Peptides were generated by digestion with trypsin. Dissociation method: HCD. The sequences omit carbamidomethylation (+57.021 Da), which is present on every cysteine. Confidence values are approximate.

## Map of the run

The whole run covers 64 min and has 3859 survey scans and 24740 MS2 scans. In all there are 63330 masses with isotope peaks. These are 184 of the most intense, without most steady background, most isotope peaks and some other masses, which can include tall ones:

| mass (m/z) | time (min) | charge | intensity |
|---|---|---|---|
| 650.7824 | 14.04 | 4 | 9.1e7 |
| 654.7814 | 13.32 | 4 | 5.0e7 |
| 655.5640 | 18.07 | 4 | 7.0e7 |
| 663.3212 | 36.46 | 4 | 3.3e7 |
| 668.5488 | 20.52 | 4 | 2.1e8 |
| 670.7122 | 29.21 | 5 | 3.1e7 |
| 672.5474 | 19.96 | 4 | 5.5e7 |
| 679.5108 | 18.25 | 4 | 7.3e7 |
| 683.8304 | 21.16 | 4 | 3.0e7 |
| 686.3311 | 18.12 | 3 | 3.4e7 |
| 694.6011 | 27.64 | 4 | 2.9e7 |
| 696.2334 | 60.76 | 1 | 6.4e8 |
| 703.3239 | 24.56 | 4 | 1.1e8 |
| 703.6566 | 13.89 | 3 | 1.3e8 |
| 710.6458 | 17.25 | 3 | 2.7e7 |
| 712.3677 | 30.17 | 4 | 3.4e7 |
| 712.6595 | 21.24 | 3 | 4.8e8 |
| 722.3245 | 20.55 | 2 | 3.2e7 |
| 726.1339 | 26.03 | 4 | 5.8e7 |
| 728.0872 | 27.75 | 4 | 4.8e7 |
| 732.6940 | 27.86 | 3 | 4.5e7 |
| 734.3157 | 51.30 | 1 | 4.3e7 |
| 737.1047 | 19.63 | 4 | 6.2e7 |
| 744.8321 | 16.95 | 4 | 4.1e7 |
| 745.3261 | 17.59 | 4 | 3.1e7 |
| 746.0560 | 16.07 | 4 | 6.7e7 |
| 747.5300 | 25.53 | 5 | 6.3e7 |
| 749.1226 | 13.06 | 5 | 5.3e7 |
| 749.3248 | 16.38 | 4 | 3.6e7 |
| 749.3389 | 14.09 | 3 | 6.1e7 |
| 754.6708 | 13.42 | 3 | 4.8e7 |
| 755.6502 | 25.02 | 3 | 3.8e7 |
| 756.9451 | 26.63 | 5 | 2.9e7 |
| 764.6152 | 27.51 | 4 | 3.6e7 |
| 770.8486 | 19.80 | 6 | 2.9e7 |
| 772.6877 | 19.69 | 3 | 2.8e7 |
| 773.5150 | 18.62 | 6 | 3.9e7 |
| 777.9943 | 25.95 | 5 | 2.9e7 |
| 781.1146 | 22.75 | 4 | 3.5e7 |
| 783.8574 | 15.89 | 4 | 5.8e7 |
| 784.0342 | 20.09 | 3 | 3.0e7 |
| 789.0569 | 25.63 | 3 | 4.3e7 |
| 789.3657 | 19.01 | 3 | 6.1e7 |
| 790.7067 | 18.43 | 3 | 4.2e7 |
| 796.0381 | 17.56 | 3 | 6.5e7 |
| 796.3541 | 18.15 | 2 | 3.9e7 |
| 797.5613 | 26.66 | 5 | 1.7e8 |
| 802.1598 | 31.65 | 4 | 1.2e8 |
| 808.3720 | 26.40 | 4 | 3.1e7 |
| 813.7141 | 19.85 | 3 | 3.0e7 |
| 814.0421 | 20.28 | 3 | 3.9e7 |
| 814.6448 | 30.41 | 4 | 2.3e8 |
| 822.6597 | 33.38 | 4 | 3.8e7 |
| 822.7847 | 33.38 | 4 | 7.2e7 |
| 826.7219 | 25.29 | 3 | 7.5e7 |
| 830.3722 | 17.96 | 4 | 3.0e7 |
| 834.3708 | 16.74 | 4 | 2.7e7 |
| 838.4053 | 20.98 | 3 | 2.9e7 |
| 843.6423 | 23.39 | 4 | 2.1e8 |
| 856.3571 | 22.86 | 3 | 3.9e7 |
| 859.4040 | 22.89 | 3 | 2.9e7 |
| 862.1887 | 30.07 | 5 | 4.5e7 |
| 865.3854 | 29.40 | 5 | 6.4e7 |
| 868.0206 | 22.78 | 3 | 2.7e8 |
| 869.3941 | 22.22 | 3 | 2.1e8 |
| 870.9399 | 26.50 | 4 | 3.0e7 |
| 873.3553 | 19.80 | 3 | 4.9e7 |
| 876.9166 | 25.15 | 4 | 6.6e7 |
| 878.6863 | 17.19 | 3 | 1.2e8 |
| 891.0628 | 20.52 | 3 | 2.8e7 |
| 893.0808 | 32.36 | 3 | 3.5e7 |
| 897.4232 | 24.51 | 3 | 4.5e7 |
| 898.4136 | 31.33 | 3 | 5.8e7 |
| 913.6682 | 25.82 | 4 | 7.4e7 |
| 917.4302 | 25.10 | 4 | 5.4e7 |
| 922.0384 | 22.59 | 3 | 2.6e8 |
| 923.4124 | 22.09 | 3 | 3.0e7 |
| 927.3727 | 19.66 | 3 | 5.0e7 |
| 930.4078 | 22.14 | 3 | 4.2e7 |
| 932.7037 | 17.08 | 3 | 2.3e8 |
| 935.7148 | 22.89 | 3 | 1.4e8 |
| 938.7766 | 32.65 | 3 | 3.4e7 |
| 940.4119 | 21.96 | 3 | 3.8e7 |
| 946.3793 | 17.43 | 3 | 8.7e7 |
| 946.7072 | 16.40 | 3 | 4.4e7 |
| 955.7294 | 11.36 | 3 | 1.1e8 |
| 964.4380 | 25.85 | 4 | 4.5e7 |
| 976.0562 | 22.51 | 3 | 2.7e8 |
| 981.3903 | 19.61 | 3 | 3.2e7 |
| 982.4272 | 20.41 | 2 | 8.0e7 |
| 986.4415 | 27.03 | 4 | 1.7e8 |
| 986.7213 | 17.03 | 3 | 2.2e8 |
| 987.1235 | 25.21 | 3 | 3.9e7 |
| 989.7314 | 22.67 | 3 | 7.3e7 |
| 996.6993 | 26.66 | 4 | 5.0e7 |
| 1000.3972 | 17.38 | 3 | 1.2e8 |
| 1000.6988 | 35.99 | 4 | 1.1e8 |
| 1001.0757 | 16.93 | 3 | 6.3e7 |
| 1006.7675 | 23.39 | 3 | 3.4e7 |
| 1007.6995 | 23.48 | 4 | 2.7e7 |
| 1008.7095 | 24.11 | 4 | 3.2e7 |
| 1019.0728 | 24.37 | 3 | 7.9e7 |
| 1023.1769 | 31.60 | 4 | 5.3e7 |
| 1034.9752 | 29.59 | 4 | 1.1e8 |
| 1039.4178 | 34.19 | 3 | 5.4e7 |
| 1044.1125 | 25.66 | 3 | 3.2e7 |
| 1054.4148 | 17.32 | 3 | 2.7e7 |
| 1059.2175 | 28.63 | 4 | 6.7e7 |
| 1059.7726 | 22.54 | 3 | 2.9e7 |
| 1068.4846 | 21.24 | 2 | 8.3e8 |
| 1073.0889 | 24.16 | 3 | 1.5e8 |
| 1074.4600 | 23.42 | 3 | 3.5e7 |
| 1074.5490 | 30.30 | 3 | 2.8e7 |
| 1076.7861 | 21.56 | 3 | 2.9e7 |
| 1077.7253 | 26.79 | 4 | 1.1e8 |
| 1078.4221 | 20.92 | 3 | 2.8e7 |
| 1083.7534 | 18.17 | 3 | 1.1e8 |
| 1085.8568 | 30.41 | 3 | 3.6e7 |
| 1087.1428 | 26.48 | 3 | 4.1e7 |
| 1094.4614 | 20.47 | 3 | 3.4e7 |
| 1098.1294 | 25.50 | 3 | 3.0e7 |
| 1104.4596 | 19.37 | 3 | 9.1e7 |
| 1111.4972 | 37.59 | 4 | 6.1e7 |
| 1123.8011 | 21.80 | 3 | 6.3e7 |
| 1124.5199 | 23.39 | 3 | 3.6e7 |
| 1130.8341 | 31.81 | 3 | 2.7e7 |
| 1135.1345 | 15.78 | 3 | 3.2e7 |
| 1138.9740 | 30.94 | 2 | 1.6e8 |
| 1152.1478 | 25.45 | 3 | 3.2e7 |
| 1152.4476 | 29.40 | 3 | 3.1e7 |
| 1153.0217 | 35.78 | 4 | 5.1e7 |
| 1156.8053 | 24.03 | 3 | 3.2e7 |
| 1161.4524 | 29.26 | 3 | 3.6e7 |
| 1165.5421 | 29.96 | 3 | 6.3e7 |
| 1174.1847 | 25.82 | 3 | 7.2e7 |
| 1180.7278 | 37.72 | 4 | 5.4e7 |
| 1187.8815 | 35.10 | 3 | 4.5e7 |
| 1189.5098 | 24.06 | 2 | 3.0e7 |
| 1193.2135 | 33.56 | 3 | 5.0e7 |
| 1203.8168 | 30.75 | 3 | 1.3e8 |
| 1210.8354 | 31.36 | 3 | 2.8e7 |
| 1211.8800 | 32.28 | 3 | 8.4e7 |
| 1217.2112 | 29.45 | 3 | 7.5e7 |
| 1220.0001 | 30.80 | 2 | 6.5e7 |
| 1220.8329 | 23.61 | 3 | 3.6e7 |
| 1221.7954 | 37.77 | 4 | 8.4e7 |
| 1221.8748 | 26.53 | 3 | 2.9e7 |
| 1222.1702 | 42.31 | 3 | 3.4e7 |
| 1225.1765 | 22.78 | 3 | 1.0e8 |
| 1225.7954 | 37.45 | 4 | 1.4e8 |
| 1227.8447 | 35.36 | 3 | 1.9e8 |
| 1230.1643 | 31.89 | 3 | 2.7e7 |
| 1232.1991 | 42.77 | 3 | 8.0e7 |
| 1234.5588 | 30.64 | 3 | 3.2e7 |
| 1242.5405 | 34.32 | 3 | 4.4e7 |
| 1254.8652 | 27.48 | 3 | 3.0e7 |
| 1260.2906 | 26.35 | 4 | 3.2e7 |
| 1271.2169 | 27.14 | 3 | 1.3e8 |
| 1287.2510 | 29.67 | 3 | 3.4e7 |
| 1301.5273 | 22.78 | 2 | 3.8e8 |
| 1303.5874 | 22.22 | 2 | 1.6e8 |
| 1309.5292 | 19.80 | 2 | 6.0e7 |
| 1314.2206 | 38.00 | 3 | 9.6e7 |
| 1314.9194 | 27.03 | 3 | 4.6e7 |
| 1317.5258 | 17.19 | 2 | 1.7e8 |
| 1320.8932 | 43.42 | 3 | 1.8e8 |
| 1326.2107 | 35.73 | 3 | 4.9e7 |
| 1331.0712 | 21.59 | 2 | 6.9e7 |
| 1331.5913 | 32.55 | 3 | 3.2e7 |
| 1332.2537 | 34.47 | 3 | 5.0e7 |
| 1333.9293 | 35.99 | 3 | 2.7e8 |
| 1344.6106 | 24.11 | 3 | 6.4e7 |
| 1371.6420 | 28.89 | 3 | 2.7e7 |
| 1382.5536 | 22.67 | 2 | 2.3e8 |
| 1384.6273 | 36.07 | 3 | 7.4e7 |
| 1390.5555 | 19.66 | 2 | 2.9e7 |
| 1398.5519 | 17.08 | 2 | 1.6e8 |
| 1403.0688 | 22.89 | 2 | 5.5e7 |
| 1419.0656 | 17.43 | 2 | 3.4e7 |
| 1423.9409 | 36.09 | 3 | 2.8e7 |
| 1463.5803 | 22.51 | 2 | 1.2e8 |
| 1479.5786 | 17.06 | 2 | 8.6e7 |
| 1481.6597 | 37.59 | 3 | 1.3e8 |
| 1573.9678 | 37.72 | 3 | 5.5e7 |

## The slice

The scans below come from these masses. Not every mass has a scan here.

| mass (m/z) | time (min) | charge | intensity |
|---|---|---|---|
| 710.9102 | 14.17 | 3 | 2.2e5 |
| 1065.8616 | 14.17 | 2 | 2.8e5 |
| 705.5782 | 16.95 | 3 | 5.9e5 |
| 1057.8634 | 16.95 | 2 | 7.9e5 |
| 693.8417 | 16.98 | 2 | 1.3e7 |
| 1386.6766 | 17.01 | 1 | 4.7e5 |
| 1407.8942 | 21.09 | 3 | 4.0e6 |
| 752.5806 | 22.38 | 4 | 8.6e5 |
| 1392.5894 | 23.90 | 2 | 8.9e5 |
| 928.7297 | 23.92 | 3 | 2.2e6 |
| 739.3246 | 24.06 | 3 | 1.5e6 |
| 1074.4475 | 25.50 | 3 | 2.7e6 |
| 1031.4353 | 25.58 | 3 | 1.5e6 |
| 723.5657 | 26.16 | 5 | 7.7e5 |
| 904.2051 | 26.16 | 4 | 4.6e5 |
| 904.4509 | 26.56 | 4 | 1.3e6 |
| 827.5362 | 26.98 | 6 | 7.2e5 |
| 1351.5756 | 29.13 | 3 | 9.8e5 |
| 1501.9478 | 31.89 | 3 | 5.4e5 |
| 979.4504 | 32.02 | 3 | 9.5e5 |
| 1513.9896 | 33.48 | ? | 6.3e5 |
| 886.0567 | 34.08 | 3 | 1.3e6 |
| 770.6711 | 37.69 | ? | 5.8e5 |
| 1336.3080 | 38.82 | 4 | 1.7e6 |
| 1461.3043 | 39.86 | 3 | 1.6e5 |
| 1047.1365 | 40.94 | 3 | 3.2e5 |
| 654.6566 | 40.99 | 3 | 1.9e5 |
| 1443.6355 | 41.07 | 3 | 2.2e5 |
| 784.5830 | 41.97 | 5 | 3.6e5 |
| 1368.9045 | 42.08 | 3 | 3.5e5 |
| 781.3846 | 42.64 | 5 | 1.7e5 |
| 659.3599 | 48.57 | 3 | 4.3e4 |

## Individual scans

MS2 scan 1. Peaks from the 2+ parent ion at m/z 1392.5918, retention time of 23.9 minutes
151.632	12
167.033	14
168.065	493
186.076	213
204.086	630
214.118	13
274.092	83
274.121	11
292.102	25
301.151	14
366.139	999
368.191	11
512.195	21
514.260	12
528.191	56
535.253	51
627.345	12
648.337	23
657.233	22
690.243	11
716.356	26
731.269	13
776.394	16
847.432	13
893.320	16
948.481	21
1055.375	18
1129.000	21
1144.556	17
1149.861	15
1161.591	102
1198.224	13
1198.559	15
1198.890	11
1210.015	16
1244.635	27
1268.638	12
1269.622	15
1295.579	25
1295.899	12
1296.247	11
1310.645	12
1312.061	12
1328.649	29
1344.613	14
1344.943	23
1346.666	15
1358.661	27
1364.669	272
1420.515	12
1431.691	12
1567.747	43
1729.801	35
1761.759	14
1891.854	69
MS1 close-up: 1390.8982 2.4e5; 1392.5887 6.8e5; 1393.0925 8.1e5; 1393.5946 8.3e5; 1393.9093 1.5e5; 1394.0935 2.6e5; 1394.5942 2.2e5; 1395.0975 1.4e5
Candidate sequences: {"NVTAQICIDK, glycosylated (about 1623 Da of glycan, composition uncertain)": "high, 90%"}
Labelled peaks:
366.139: ox HexHexNAc
204.086: ox HexNAc
168.065: ox HexNAc-2H2O
1364.669: Y1
186.076: ox HexNAc-H2O
1161.591: Y0
1891.854: Y4
528.191: ox Hex2HexNAc
535.253: y4
1567.747: Y2
1729.801: Y3
648.337: y5
948.481: y8
776.394: y6
301.151: int. TAQ
847.432: y7
214.118: b2
627.345: b6
514.260: b5
274.121: int. IC
368.191: b4-H2O

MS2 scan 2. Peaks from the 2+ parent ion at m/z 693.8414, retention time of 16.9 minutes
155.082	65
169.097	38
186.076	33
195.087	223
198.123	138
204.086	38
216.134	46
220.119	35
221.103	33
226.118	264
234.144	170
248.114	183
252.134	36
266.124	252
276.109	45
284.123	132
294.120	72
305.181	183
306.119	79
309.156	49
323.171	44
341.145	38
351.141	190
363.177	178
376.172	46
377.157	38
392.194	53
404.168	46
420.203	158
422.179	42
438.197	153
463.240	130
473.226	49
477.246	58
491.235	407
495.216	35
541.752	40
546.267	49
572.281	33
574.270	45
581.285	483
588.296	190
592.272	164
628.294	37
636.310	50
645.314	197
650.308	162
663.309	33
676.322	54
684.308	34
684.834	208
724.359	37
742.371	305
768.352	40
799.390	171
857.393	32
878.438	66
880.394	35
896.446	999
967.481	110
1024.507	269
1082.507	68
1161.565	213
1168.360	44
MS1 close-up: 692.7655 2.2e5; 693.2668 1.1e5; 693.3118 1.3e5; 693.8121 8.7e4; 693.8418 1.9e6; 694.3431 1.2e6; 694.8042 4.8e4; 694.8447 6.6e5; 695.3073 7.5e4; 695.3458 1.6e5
Candidate sequences: {"PQHGAPGPGPADASK": "very high, 99%"}
Labelled peaks:
896.446: b10
581.285: y13^2
491.235: b5
742.371: b8
1024.507: y12
226.118: b2
266.124: int. QH
195.087: int. HG
1161.565: y13
684.834: precursor-H2O^2
645.314: b7
588.296: b6
305.181: y3
363.177: b3
799.390: b9
234.144: y2
420.203: b4
438.197: int. PGPAD
198.123: a2
284.123: int. PAD
463.240: a5
967.481: b11
1082.507: b12
878.438: b10-H2O
155.082: int. PG
477.246: int. PGPGPA
636.310: y14-H2O^2
473.226: b5-H2O
309.156: int. PGPG
216.134: y2-H2O
323.171: int. APGP
541.752: b12^2
169.097: int. AP
341.145: int. GPAD
628.294: b7-NH3
724.359: b8-H2O
252.134: int. PGP
572.281: y13-H2O^2

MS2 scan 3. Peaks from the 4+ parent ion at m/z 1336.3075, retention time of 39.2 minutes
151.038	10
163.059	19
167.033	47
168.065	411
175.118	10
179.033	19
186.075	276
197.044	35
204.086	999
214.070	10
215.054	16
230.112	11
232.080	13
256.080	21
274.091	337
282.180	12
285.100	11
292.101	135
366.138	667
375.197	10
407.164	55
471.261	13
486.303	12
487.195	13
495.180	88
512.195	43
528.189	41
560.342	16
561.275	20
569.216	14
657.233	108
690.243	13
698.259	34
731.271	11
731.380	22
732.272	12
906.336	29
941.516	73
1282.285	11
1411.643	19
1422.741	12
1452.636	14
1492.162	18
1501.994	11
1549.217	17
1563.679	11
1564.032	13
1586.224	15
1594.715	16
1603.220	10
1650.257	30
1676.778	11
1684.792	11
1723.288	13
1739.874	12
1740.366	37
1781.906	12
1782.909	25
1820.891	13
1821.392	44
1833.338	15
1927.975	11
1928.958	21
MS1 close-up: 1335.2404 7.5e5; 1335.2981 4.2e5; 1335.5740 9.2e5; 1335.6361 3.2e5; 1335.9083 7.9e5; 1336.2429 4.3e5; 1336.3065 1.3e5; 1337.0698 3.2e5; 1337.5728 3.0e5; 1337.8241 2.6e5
Candidate sequences: unassigned

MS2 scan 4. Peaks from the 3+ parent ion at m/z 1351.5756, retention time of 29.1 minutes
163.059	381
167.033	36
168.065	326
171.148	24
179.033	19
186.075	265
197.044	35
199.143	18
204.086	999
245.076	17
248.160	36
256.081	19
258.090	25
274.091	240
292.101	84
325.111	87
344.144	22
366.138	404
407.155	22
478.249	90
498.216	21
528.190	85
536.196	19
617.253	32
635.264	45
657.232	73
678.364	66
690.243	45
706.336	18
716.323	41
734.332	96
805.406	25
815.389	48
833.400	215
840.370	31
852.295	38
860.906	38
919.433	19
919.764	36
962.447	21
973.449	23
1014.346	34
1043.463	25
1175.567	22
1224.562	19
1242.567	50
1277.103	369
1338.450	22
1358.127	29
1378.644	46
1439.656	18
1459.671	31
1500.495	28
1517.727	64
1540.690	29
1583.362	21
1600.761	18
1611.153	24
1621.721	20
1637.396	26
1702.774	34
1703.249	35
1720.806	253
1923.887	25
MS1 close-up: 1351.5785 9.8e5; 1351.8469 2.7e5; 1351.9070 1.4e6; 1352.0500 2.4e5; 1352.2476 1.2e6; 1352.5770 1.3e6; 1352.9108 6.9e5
Candidate sequences: {"VVGSFDEVPPTSDENVTVTETK carrying about 1703 Da of N-glycan of unsettled composition": "high, 90%"}
Labelled peaks:
204.086: ox HexNAc
366.138: ox HexHexNAc
1277.103: Y1^2
168.065: ox HexNAc-2H2O
186.075: ox HexNAc-H2O
833.400: b8
734.332: b7
478.249: y4
528.190: ox Hex2HexNAc
678.364: y6
1517.727: y14
815.389: b8-H2O
1378.644: Y2^2
716.323: b7-H2O
248.160: y2
919.764: Y2^3 isotope
1540.690: Y4^2
805.406: a8
171.148: a2
973.449: Y3^3
344.144: int. DEV
407.155: int. GSFD
1175.567: Y0^2
498.216: int. PPTSD
1621.721: Y5^2
919.433: Y2^3
706.336: a7
199.143: b2
245.076: int. DE

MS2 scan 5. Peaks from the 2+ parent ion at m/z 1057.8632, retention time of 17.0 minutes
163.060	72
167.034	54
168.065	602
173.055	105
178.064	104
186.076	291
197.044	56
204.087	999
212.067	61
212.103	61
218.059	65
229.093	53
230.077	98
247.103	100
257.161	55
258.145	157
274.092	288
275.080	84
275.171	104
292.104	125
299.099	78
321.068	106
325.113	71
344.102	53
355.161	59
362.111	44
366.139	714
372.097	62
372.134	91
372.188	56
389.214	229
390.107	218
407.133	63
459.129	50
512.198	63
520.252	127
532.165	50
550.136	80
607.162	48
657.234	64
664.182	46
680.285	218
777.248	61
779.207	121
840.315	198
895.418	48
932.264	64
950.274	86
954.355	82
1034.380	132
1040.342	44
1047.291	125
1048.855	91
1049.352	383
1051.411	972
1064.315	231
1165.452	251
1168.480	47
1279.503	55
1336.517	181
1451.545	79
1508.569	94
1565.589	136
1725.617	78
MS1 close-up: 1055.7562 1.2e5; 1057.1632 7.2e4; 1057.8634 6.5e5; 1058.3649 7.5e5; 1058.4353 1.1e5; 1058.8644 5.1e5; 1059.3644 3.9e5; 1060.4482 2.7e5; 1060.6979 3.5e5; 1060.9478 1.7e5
Candidate sequences: {"DGGCCGGDGNNPNCCMNQK": "very high, 99%"}
Labelled peaks:
1051.411: y8
1049.352: precursor-NH3^2
1165.452: y9
1064.315: b11
389.214: y3
390.107: b4
680.285: y5
840.315: y6
1336.517: y11
258.145: y2-NH3
1565.589: y14
1034.380: y8-NH3
520.252: y4
1047.291: b11-NH3
779.207: b8
321.068: int. CC
173.055: b2
275.171: y2
230.077: b3
1508.569: y13
1048.855: precursor-H2O^2
372.134: int. PNC
950.274: b10
275.080: int. NC
954.355: y7
550.136: b5
1451.545: y12
1725.617: y15
218.059: int. GC
932.264: b10-H2O
372.097: b4-H2O
212.067: b3-H2O
777.248: int. PNCCMN
212.103: int. NP
372.188: y3-NH3
1279.503: y10
257.161: y2-H2O
229.093: int. NN
532.165: int. PNCC
607.162: b6
664.182: b7
362.111: a4

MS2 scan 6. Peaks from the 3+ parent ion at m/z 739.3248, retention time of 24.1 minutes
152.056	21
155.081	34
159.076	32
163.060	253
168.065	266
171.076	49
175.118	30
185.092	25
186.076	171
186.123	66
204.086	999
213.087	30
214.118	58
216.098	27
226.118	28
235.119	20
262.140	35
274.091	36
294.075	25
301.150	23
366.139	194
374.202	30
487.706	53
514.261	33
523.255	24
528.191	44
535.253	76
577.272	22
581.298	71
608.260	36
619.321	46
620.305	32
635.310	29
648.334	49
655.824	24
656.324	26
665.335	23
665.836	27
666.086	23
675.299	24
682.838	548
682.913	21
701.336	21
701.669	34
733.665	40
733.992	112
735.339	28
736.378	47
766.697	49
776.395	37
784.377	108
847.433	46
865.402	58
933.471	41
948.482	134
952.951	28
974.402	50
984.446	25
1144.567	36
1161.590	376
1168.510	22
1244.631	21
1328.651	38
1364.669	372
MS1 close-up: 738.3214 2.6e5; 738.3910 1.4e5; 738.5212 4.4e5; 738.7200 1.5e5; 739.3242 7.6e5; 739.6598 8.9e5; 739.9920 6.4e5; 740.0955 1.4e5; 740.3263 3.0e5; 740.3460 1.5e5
Candidate sequences: {"NVTAQICIDK carrying about 1054 Da of N-glycan of unsettled composition": "high, 90%"}
Labelled peaks:
204.086: ox HexNAc
682.838: Y1^2
1161.590: Y0
1364.669: Y1
168.065: ox HexNAc-2H2O
366.139: ox HexHexNAc
186.076: ox HexNAc-H2O
948.482: y8
784.377: Y2^2
535.253: y4
581.298: Y0^2
186.123: a2
865.402: Y3^2
214.118: b2
648.334: y5
847.433: y7
528.191: ox Hex2HexNAc
776.395: y6
262.140: y2
514.261: b5
523.255: Y2^3
301.150: int. TAQ
577.272: Y3^3

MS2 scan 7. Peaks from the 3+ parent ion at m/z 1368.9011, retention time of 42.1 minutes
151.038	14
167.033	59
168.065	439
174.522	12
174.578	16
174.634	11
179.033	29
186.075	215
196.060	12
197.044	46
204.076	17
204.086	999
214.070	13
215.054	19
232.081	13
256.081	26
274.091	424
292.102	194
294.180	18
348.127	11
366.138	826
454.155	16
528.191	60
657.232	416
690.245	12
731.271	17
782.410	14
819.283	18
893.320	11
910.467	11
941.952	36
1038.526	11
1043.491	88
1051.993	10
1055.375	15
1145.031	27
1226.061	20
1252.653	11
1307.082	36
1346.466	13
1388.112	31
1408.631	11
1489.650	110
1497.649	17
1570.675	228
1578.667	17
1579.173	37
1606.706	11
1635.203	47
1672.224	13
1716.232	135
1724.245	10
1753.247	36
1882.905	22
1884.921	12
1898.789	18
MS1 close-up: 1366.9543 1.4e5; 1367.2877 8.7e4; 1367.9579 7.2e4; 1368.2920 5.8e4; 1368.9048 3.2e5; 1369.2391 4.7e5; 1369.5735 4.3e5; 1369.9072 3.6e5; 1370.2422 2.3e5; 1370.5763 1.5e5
Candidate sequences: {"LGACNDTLQQLM[Oxidation]EVFK plus an N-glycan near 2222 Da; its composition is open": "high, 90%"}
Labelled peaks:
204.086: ox HexNAc
366.138: ox HexHexNAc
168.065: ox HexNAc-2H2O
274.091: ox NeuAc-H2O
657.232: ox HexHexNAcNeuAc
186.075: ox HexNAc-H2O
292.102: ox NeuAc
1043.491: Y1^2
528.191: ox Hex2HexNAc
1307.082: Y4^2
941.952: Y0^2
1388.112: Y5^2
1145.031: Y2^2
1882.905: Y0
1226.061: Y3^2
294.180: y2
782.410: y6
910.467: y7
1038.526: y8
1252.653: y10

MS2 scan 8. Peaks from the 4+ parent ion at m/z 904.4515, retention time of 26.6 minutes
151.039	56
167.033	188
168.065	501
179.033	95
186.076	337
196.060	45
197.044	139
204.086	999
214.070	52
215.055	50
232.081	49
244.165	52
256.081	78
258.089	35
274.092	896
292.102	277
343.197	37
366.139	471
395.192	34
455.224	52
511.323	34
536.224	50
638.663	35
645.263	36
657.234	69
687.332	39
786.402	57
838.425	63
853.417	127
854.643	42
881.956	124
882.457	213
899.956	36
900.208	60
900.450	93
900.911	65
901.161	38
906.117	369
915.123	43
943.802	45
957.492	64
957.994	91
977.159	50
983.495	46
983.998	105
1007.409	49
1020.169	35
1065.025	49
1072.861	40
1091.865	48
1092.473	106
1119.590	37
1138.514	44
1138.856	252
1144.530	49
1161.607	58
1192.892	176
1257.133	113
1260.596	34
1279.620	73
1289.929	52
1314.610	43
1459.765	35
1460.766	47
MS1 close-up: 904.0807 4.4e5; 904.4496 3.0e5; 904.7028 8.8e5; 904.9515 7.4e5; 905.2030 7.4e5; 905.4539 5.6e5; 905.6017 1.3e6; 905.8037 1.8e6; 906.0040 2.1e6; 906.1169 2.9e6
Candidate sequences: {"GALTGGTEVSALPCTTNAPGN[Deamidated]GKPVGSPHVVTSHQSK": "low, 40%"}
Labelled peaks:
853.417: y25^3
983.998: y20-H2O^2
900.450: y18-NH3^2
957.994: y19^2 isotope
1279.620: y25^2
957.492: y19^2
900.208: precursor-NH3^4
786.402: b9
1460.766: y14 isotope
943.802: b30^3
687.332: b8
1119.590: y10
343.197: b4
899.956: precursor-H2O^4
638.663: y19^3
1459.765: y14

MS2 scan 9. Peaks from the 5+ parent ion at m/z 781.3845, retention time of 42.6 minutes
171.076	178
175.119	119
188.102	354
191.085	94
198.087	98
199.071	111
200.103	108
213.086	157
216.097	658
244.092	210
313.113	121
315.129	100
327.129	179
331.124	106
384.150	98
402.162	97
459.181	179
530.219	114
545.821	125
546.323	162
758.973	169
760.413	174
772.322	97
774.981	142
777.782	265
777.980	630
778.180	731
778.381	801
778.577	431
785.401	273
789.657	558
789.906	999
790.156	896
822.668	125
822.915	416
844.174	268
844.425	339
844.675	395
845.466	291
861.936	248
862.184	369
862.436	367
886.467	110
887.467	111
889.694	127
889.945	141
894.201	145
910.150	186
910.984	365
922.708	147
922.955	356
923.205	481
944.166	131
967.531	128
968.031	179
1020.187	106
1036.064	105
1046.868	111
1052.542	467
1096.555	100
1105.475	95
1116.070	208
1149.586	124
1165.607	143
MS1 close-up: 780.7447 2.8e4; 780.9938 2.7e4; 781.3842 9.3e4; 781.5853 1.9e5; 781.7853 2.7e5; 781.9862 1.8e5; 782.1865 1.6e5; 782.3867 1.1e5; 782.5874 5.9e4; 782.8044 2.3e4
Candidate sequences: {"NTDQASMPDNTAAQKVCHLMGINVTDFTRSILTPR": "very high, 99%"}
Labelled peaks:
778.381: precursor-NH3^5 2nd isotope
778.180: precursor-NH3^5 isotope
216.097: b2
777.980: precursor-NH3^5
1052.542: y28^3
778.577: precursor-NH3^5 3rd isotope
910.984: y16^2
188.102: a2
845.466: y15^2
777.782: precursor-H2O^5
1116.070: y19^2
910.150: y24^3
327.129: int. PDN
968.031: y17^2 isotope
459.181: b4
760.413: y13^2
546.323: y9^2 isotope
1165.607: y20^2
967.531: y17^2
545.821: y9^2
313.113: b3-H2O
175.119: y1
530.219: b5
199.071: b2-NH3
886.467: y23^3
331.124: b3
1020.187: y27^3
1036.064: y18^2
315.129: int. DQA
198.087: b2-H2O
402.162: int. DQAS

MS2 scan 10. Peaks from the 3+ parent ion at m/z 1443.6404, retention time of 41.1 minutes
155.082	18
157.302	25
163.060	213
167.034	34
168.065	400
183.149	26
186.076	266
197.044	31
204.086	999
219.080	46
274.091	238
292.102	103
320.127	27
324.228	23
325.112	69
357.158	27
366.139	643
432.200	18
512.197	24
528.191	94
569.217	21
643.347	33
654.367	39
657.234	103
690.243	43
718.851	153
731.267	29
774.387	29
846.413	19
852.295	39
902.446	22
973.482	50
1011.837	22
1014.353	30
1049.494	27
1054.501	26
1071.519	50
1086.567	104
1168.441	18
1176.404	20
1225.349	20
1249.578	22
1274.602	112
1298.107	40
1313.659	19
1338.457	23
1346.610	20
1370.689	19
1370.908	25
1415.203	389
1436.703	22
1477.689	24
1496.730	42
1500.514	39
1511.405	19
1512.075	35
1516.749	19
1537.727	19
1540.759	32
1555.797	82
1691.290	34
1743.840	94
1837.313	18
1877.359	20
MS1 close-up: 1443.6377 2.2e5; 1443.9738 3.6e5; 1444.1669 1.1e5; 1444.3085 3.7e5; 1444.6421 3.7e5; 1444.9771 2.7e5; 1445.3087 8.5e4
Candidate sequences: {"M[Oxidation]ATPLLMQALPMGALPQGPMQNATK with an N-glycan of about 1703 Da, composition not settled": "high, 90%"}
Labelled peaks:
204.086: ox HexNAc
366.139: ox HexHexNAc
168.065: ox HexNAc-2H2O
1415.203: Y1^2
186.076: ox HexNAc-H2O
1086.567: b10
528.191: ox Hex2HexNAc
1555.797: b15
973.482: b9
1071.519: y10
219.080: b2
654.367: int. PLLMQA
643.347: b6
1540.759: y15
774.387: b7
357.158: int. PMQ
320.127: b3
1054.501: y10-NH3
324.228: int. PLL
902.446: b8
1313.659: Y0^2
846.413: y8
1516.749: Y2^2
155.082: b2-CH4SO

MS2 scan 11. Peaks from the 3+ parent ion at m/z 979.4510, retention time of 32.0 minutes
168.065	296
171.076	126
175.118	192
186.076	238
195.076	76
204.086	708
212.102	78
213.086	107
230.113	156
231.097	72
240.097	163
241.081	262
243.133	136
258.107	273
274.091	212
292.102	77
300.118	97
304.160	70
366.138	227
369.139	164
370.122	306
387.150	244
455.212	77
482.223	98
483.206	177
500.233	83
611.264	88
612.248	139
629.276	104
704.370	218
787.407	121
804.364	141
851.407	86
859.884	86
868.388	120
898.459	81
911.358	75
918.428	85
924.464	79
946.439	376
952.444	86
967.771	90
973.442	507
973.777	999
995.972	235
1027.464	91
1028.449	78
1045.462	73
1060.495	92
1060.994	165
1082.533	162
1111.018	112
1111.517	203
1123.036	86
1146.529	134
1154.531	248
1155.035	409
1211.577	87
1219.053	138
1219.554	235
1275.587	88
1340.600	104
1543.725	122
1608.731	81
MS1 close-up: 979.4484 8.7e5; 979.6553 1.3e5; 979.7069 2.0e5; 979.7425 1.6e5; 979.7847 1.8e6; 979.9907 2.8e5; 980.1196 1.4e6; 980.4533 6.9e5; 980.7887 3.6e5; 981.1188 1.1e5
Candidate sequences: {"QEELESTEVGVQGGAFEGTHM[Oxidation]GPFVER": "very high, 99%"}
Labelled peaks:
973.777: precursor-NH3^3
973.442: precursor-H2O^3
1155.035: y22^2 isotope
946.439: y18^2
370.122: b3-NH3
258.107: b2
241.081: b2-NH3
1154.531: y22^2
387.150: b3
1219.554: y23^2 isotope
995.972: y19^2
704.370: y6
1111.517: y21^2 isotope
175.118: y1
483.206: b4-NH3
1060.994: y20^2 isotope
369.139: b3-H2O
240.097: b2-H2O
1082.533: y10-CH4SO
230.113: a2
804.364: y15^2
612.248: b5-NH3
1219.053: y23^2
243.133: int. EL
1146.529: y10
1543.725: y15-CH4SO
787.407: y7-CH4SO
868.388: y16^2
1111.018: y21^2
213.086: int. TE-H2O
629.276: b5
482.223: b4-H2O
1060.495: y20^2
1027.464: b9-H2O
611.264: b5-H2O
1211.577: y11-CH4SO
859.884: y16-NH3^2
851.407: y7
500.233: b4
924.464: y8-CH4SO
1045.462: b9
231.097: int. TE
304.160: y2

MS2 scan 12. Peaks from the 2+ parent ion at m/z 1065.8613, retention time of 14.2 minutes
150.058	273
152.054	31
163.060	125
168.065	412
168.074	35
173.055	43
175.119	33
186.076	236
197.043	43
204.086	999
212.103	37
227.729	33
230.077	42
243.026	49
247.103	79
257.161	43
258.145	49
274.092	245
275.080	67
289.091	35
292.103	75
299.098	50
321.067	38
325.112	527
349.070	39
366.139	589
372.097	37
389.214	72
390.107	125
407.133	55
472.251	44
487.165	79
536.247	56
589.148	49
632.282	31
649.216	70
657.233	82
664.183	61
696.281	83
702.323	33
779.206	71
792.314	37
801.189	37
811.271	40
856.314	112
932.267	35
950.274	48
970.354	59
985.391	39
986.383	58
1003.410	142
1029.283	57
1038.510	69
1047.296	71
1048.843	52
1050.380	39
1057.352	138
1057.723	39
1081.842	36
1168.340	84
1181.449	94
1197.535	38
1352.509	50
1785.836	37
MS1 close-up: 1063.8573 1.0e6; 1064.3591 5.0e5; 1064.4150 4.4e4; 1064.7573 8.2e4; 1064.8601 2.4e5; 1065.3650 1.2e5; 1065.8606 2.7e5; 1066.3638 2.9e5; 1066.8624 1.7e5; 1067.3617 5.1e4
Against scan 5, this peptide measures about 16.00 Da heavier. Recurring here: scan 5's b2, b3, b4, b7, b8, b10 and y3. Shifted by that mass: that scan's y4 to 536.247, y5 to 696.281, y6 to 856.314, y7 to 970.354, y9 to 1181.449.
Candidate sequences: {"DGGCCGGDGNNPNCCM[Oxidation]NQK": "very high, 99%"}
Labelled peaks:
1003.410: y8-CH4SO
1057.352: precursor-NH3^2
390.107: b4
856.314: y6
1181.449: y9
696.281: y5
389.214: y3
1047.296: b11-NH3
779.206: b8
275.080: int. GGC
664.183: b7
970.354: y7
536.247: y4
1352.509: y11
258.145: y2-NH3
589.148: b6-H2O
950.274: b10
472.251: y4-CH4SO
257.161: y2-H2O
173.055: b2
230.077: b3
1050.380: y8-NH3
372.097: b4-H2O
792.314: y6-CH4SO
932.267: b10-H2O
632.282: y5-CH4SO

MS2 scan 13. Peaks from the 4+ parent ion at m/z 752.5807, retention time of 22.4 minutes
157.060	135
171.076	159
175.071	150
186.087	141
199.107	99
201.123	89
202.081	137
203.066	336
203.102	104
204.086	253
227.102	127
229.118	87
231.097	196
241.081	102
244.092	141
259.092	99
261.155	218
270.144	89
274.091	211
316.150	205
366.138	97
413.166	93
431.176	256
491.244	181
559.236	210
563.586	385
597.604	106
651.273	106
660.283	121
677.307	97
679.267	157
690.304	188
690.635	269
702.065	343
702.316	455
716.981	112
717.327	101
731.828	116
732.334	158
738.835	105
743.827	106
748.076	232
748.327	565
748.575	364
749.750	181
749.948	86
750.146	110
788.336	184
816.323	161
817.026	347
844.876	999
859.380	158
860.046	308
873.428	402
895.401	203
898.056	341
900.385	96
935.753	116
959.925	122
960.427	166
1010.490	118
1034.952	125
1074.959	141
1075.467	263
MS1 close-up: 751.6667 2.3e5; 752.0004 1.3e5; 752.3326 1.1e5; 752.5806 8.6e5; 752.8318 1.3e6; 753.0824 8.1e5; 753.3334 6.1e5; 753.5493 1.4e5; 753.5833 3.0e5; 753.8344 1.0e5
Candidate sequences: {"SDLDQSNVTEETPEGEEHHPVADTENK": "very high, 99%"}
Labelled peaks:
844.876: y15^2
748.327: precursor-NH3^4
702.316: y25^4 isotope
873.428: y8
563.586: y15^3
748.575: precursor-NH3^4 isotope
817.026: y22^3
702.065: y25^4
898.056: y24^3
203.066: b2
1075.467: y19^2 isotope
431.176: b4
748.076: precursor-H2O^4
261.155: y2
559.236: b5
316.150: b3
895.401: y16^2
231.097: int. TE
491.244: y4
960.427: b9
859.380: b8
732.334: y13^2 isotope
679.267: int. PEGEEH
175.071: a2
1074.959: y19^2
244.092: int. DQ
202.081: int. SN
227.102: int. PE
959.925: y17^2
660.283: y6-NH3
1010.490: y9
935.753: y25^3
731.828: y13^2
716.981: y19^3
203.102: int. TE-CO
241.081: int. EE-H2O
259.092: int. EE
199.107: int. TP
677.307: y6
413.166: b4-H2O
201.123: int. VT
229.118: int. DL

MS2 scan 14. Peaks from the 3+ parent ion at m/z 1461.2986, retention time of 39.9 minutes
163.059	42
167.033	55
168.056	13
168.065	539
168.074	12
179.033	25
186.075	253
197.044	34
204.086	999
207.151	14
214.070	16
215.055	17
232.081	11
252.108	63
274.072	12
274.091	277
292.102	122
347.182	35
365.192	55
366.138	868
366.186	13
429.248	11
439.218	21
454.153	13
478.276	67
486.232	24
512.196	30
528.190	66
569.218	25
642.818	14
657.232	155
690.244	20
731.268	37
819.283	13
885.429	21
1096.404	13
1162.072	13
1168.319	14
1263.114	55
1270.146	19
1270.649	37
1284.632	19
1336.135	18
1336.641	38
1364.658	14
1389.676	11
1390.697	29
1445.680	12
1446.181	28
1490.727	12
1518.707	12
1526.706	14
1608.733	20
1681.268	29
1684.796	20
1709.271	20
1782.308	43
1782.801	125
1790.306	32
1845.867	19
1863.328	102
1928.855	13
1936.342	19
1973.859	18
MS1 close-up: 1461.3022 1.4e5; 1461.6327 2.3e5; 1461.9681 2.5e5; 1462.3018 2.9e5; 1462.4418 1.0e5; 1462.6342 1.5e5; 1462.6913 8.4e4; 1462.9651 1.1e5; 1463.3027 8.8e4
Candidate sequences: {"HNIIPIFAVTN[Glycan:HexNAc4Hex5Fuc1NeuAc1]YSYSYYEK": "high, 90%"}
Labelled peaks:
204.086: ox HexNAc
366.138: ox HexHexNAc
168.065: ox HexNAc-2H2O
274.091: ox NeuAc-H2O
186.075: ox HexNAc-H2O
657.232: ox HexHexNAcNeuAc
292.102: ox NeuAc
478.276: b4
528.190: ox Hex2HexNAc
252.108: b2
365.192: b3
1263.114: Y1^2
1336.641: Y1+Fuc^2 isotope
347.182: b3-H2O
512.196: ox HexHexNAcFuc
1446.181: Y3^2 isotope
439.218: y3
1336.135: Y1+Fuc^2
1526.706: Y4^2
1364.658: Y2^2
1445.680: Y3^2
429.248: int. PIFA

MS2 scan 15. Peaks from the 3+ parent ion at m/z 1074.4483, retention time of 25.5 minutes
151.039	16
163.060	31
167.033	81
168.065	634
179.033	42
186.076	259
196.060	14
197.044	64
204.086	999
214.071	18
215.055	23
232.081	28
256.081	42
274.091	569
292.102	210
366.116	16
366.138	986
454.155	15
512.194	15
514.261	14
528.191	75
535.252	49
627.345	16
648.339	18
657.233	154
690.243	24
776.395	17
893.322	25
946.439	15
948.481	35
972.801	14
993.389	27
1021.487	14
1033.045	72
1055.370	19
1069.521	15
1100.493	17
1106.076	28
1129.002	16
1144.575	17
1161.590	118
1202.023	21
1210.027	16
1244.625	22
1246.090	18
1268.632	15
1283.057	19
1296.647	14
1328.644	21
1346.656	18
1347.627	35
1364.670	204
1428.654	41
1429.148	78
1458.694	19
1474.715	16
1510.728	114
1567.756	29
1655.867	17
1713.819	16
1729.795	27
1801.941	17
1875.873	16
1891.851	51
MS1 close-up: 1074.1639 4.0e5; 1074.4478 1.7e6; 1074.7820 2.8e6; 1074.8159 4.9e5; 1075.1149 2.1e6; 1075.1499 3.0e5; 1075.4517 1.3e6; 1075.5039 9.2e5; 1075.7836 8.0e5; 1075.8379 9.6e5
Candidate sequences: {"N[Glycan:HexNAc4Hex5Fuc1NeuAc1]VTAQICIDK": "high, 90%"}
Labelled peaks:
204.086: ox HexNAc
366.138: ox HexHexNAc
168.065: ox HexNAc-2H2O
274.091: ox NeuAc-H2O
186.076: ox HexNAc-H2O
292.102: ox NeuAc
1364.670: Y1
657.233: ox HexHexNAcNeuAc
1161.590: Y0
1510.728: Y1+Fuc
528.191: ox Hex2HexNAc
1891.851: Y4
535.252: y4
948.481: y8
1567.756: Y2
1729.795: Y3
648.339: y5
776.395: y6
627.345: b6
1713.819: Y2+Fuc
512.194: ox HexHexNAcFuc
946.439: Y4^2
514.261: b5

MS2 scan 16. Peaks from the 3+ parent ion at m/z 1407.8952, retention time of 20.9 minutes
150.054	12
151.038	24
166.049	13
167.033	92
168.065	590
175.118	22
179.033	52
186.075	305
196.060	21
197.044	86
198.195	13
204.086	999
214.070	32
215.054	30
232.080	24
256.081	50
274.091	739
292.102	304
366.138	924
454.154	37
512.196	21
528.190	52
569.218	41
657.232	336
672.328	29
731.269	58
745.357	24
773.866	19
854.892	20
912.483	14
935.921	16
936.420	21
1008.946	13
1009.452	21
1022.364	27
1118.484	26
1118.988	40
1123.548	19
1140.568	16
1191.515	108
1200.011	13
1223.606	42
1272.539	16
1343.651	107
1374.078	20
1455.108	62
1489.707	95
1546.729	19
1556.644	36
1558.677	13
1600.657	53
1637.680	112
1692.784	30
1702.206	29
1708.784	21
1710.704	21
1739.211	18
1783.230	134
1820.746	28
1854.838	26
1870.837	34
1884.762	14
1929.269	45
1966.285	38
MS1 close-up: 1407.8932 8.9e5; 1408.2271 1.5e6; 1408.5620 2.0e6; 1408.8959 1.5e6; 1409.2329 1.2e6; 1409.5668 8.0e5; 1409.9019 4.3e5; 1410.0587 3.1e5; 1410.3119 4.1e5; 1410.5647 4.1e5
Candidate sequences: {"NN[Glycan:HexNAc6Hex7Fuc1NeuAc2]HTASILDR": "high, 90%"}
Labelled peaks:
204.086: ox HexNAc
366.138: ox HexHexNAc
274.091: ox NeuAc-H2O
168.065: ox HexNAc-2H2O
657.232: ox HexHexNAcNeuAc
186.075: ox HexNAc-H2O
292.102: ox NeuAc
1343.651: Y1
1489.707: Y1+Fuc
528.190: ox Hex2HexNAc
1870.837: Y4
1692.784: Y2+Fuc
672.328: Y1^2
745.357: Y1+Fuc^2
175.118: y1
1708.784: Y3
512.196: ox HexHexNAcFuc
936.420: Y4^2 isotope
854.892: Y3^2
1546.729: Y2
773.866: Y2^2
1140.568: Y0
935.921: Y4^2
912.483: y8

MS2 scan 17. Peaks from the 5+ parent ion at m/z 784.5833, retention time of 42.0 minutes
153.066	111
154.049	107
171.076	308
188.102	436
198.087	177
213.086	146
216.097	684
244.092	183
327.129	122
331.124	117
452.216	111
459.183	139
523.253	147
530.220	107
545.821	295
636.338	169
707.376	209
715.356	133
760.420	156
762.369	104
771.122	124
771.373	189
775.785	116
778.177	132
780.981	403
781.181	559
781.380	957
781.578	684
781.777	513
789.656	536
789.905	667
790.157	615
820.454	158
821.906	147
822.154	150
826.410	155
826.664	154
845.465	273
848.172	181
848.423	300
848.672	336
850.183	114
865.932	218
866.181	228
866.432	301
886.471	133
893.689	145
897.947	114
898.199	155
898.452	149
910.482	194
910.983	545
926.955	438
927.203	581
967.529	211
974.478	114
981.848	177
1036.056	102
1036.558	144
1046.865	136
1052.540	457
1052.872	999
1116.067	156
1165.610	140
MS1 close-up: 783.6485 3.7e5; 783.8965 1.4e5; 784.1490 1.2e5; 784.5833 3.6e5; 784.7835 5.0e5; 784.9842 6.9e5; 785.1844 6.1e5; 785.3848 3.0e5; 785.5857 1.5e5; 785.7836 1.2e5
Compared with scan 9, the neutral mass is about 15.99 Da heavier. Shared peaks include that scan's y15^2, y16^2, y17^2, y18^2, y19^2, y20^2, y23^3 and y28^3.
Candidate sequences: {"NTDQASM[Oxidation]PDNTAAQKVCHLMGINVTDFTRSILTPR": "high, 90%"}
Labelled peaks:
1052.872: y28^3 isotope
781.380: precursor-NH3^5 isotope
216.097: b2
781.578: precursor-NH3^5 2nd isotope
781.181: precursor-NH3^5
910.983: y16^2
781.777: precursor-NH3^5 3rd isotope
1052.540: y28^3
188.102: a2
780.981: precursor-H2O^5
545.821: y9^2
845.465: y15^2
967.529: y17^2
198.087: b2-H2O
981.848: y26^3
1116.067: y19^2
760.420: y13^2
1036.558: y18^2 isotope
1165.610: y20^2
459.183: b4
886.471: y23^3
327.129: int. PDN
331.124: b3
530.220: b5
1036.056: y18^2

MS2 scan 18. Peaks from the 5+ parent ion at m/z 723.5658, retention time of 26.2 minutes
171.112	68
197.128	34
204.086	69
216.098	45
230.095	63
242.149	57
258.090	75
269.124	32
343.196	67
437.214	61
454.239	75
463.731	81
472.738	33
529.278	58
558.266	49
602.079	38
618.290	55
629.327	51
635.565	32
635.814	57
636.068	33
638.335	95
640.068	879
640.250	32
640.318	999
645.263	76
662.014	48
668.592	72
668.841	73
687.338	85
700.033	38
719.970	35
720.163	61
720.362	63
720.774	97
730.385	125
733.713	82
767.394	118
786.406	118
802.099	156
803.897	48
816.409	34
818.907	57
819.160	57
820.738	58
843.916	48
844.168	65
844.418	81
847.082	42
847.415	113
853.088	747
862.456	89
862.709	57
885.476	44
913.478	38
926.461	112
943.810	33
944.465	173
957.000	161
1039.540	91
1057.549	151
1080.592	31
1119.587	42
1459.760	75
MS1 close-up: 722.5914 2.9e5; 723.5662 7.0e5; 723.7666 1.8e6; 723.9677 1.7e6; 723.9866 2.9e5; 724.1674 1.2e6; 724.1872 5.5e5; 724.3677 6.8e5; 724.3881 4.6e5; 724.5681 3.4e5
Candidate sequences: {"GALTGGTEVSALPCTTNAPGNGKPVGSPHVVTSHQSK": "high, 90%"}
Labelled peaks:
853.088: y25^3
944.465: b11
957.000: y19^2
1057.549: b12
730.385: y14^2
767.394: y23^3
926.461: b11-H2O
638.335: y19^3
1039.540: b12-H2O
733.713: y22^3
645.263: int. PCTTNA
454.239: int. PGNGK
1459.760: y14
343.196: b4
720.362: precursor-NH3^5 isotope
720.163: precursor-NH3^5
820.738: y24^3
242.149: b3
662.014: y20^3
216.098: int. TGG
885.476: y8
1119.587: y10
700.033: y21^3
269.124: int. PGN

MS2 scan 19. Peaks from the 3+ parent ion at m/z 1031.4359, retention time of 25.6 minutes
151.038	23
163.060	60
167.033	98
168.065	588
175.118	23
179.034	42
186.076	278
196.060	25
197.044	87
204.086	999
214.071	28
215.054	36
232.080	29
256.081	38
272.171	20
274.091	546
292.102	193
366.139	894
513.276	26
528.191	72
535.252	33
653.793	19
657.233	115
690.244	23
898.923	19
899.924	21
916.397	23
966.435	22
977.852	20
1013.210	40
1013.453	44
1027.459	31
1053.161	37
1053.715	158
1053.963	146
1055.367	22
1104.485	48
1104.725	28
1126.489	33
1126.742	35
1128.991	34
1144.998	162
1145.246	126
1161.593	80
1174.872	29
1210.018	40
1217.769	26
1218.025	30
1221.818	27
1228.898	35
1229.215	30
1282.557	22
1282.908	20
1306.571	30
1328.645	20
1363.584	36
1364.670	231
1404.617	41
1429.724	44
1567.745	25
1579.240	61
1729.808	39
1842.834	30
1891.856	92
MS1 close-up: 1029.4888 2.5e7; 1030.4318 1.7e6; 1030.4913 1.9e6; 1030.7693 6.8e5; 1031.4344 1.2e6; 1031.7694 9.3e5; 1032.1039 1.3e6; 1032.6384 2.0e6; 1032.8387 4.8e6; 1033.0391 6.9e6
Candidate sequences: none found

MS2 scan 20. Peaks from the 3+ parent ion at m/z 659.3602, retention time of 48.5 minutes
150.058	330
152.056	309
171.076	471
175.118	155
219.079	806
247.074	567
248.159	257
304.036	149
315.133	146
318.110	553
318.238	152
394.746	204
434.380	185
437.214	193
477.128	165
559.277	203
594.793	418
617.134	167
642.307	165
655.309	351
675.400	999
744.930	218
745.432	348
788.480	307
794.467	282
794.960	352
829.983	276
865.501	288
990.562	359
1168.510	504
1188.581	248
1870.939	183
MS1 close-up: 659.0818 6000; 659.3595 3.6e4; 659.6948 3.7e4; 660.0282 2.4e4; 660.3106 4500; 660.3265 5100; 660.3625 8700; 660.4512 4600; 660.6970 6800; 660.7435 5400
Candidate sequences: {"DMAAVQRTLMALGSLAVTK": "very high, 99%"}
Labelled peaks:
675.400: y7
219.079: a2
247.074: b2
318.110: b3
594.793: b11^2
990.562: y10
745.432: y14^2 isotope
788.480: y8
865.501: y17^2
794.467: y15^2
829.983: y16^2
248.159: y2
1188.581: b11
744.930: y14^2
394.746: y8^2
559.277: b10^2
437.214: b8^2

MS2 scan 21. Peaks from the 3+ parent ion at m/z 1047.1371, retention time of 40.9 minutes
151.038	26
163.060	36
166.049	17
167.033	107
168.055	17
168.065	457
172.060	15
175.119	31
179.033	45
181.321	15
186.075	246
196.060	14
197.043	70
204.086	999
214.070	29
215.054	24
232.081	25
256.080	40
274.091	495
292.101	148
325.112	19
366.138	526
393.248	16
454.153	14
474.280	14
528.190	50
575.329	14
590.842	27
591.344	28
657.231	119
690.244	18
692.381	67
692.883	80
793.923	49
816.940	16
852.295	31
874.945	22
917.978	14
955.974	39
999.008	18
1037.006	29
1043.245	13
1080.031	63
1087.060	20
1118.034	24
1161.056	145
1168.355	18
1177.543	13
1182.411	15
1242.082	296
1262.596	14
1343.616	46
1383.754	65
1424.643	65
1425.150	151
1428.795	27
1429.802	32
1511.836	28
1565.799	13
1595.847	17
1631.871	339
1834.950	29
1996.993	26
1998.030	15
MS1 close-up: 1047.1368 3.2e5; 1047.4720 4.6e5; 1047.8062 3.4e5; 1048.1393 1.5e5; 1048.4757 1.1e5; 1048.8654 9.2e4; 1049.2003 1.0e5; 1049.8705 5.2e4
Candidate sequences: {"FTPPVVN[Glycan:HexNAc3Hex5NeuAc1]VTWLR": "high, 90%"}
Labelled peaks:
204.086: ox HexNAc
366.138: ox HexHexNAc
274.091: ox NeuAc-H2O
168.065: ox HexNAc-2H2O
1631.871: Y1
186.075: ox HexNAc-H2O
292.101: ox NeuAc
1161.056: Y5^2
657.231: ox HexHexNAcNeuAc
1080.031: Y4^2
528.190: ox Hex2HexNAc
1429.802: Y0 isotope
175.119: y1
1834.950: Y2
591.344: y10^2 isotope
1428.795: Y0
590.842: y10^2
1996.993: Y3
999.008: Y3^2
393.248: int. PPVV
917.978: Y2^2
474.280: y3
575.329: y4

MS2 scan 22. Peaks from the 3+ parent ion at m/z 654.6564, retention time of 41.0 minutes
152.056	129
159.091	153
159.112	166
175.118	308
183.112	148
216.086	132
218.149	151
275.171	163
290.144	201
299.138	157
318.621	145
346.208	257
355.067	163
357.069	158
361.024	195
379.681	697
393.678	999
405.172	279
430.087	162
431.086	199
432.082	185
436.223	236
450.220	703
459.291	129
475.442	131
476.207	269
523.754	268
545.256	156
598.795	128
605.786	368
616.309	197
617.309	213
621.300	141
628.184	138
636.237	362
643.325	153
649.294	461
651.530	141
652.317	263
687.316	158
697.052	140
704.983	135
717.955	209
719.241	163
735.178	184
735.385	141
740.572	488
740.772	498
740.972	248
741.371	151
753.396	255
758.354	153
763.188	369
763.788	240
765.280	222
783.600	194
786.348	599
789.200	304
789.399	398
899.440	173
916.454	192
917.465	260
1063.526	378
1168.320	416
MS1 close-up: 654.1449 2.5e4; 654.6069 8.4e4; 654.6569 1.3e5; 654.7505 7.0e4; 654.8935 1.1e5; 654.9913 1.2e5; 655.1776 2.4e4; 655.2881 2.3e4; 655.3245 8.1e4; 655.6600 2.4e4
Candidate sequences: {"DERTFHIFYYMIAGAK": "very high, 99%"}
Labelled peaks:
393.678: b6^2
450.220: b7^2
786.348: b6
649.294: b5
1063.526: y9
523.754: b8^2
346.208: y4
753.396: y7
616.309: y15^3
916.454: y8
899.440: b7
275.171: y3
758.354: a6
218.149: y2
621.300: a5
459.291: y5

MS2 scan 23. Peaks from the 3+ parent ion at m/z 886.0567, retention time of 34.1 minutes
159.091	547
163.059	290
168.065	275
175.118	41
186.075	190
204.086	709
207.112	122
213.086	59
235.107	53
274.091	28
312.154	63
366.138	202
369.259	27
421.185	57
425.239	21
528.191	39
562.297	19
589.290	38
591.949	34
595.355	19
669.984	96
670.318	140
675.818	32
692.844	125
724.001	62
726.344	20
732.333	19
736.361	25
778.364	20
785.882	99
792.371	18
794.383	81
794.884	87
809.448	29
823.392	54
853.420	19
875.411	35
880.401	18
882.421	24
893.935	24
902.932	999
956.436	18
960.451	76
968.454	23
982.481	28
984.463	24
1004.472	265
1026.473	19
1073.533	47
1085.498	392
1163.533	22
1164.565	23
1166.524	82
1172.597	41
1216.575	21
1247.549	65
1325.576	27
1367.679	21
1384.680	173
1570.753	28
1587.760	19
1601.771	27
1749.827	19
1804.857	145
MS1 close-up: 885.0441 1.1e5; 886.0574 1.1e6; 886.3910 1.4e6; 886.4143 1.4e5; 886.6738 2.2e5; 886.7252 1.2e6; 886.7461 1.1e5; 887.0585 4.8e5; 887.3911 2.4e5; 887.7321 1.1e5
Candidate sequences: {"AYWPDVIHSFPN[Glycan:HexNAc2Hex4]R": "high, 90%"}
Labelled peaks:
902.932: Y1^2
204.086: ox HexNAc
159.091: immonium W
1085.498: Y3^2
168.065: ox HexNAc-2H2O
1004.472: Y2^2
366.138: ox HexHexNAc
186.075: ox HexNAc-H2O
1804.857: Y1
670.318: Y2^3 isotope
207.112: a2
669.984: Y2^3
1166.524: Y4^2
1247.549: Y5^2
312.154: int. PDV
724.001: Y3^3
213.086: int. PD
421.185: b3
235.107: b2
175.118: y1
528.191: ox Hex2HexNAc
982.481: b8
1601.771: Y0
1164.565: y10-NH3
1367.679: y11
1216.575: b10
425.239: int. PDVI
732.333: b6
562.297: int. PDVIH
853.420: y7-NH3

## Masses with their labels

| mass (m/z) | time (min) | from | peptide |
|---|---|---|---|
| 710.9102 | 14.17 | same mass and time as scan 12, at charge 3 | DGGCCGGDGNNPNCCM[Oxidation]NQK |
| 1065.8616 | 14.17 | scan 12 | DGGCCGGDGNNPNCCM[Oxidation]NQK |
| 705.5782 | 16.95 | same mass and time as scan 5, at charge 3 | DGGCCGGDGNNPNCCMNQK |
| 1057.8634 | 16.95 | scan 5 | DGGCCGGDGNNPNCCMNQK |
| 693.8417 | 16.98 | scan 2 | PQHGAPGPGPADASK |
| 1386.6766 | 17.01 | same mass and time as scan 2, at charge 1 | PQHGAPGPGPADASK |
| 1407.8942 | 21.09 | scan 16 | NN[Glycan:HexNAc6Hex7Fuc1NeuAc2]HTASILDR |
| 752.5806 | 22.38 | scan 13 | SDLDQSNVTEETPEGEEHHPVADTENK |
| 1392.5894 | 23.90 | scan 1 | NVTAQICIDK carrying about 1623 Da of N-glycan of unsettled composition |
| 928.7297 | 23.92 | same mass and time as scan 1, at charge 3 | NVTAQICIDK, glycosylated (about 1623 Da of glycan, composition uncertain) |
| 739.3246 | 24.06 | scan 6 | NVTAQICIDK with an N-glycan of about 1054 Da, composition not settled |
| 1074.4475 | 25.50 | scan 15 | N[Glycan:HexNAc4Hex5Fuc1NeuAc1]VTAQICIDK |
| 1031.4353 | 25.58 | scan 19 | unlabelled |
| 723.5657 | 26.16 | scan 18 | GALTGGTEVSALPCTTNAPGNGKPVGSPHVVTSHQSK |
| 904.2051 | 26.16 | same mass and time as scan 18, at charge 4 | GALTGGTEVSALPCTTNAPGNGKPVGSPHVVTSHQSK |
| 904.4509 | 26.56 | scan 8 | GALTGGTEVSALPCTTNAPGN[Deamidated]GKPVGSPHVVTSHQSK (only a guess) |
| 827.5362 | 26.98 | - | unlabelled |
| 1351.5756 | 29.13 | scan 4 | VVGSFDEVPPTSDENVTVTETK, glycosylated (about 1703 Da of glycan, composition uncertain) |
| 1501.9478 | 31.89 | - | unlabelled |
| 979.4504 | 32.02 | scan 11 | QEELESTEVGVQGGAFEGTHM[Oxidation]GPFVER |
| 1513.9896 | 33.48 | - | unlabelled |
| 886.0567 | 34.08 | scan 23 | AYWPDVIHSFPN[Glycan:HexNAc2Hex4]R |
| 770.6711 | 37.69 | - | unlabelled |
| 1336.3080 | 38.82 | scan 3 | unlabelled |
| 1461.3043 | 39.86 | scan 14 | HNIIPIFAVTN[Glycan:HexNAc4Hex5Fuc1NeuAc1]YSYSYYEK |
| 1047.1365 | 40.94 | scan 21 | FTPPVVN[Glycan:HexNAc3Hex5NeuAc1]VTWLR |
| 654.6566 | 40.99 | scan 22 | DERTFHIFYYMIAGAK |
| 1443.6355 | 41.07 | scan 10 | M[Oxidation]ATPLLMQALPMGALPQGPMQNATK carrying about 1703 Da of N-glycan of unsettled composition |
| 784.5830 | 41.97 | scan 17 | NTDQASM[Oxidation]PDNTAAQKVCHLMGINVTDFTRSILTPR |
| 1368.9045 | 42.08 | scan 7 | LGACNDTLQQLM[Oxidation]EVFK, glycosylated (about 2222 Da of glycan, composition uncertain) |
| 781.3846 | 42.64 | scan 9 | NTDQASMPDNTAAQKVCHLMGINVTDFTRSILTPR |
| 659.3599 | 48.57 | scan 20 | DMAAVQRTLMALGSLAVTK |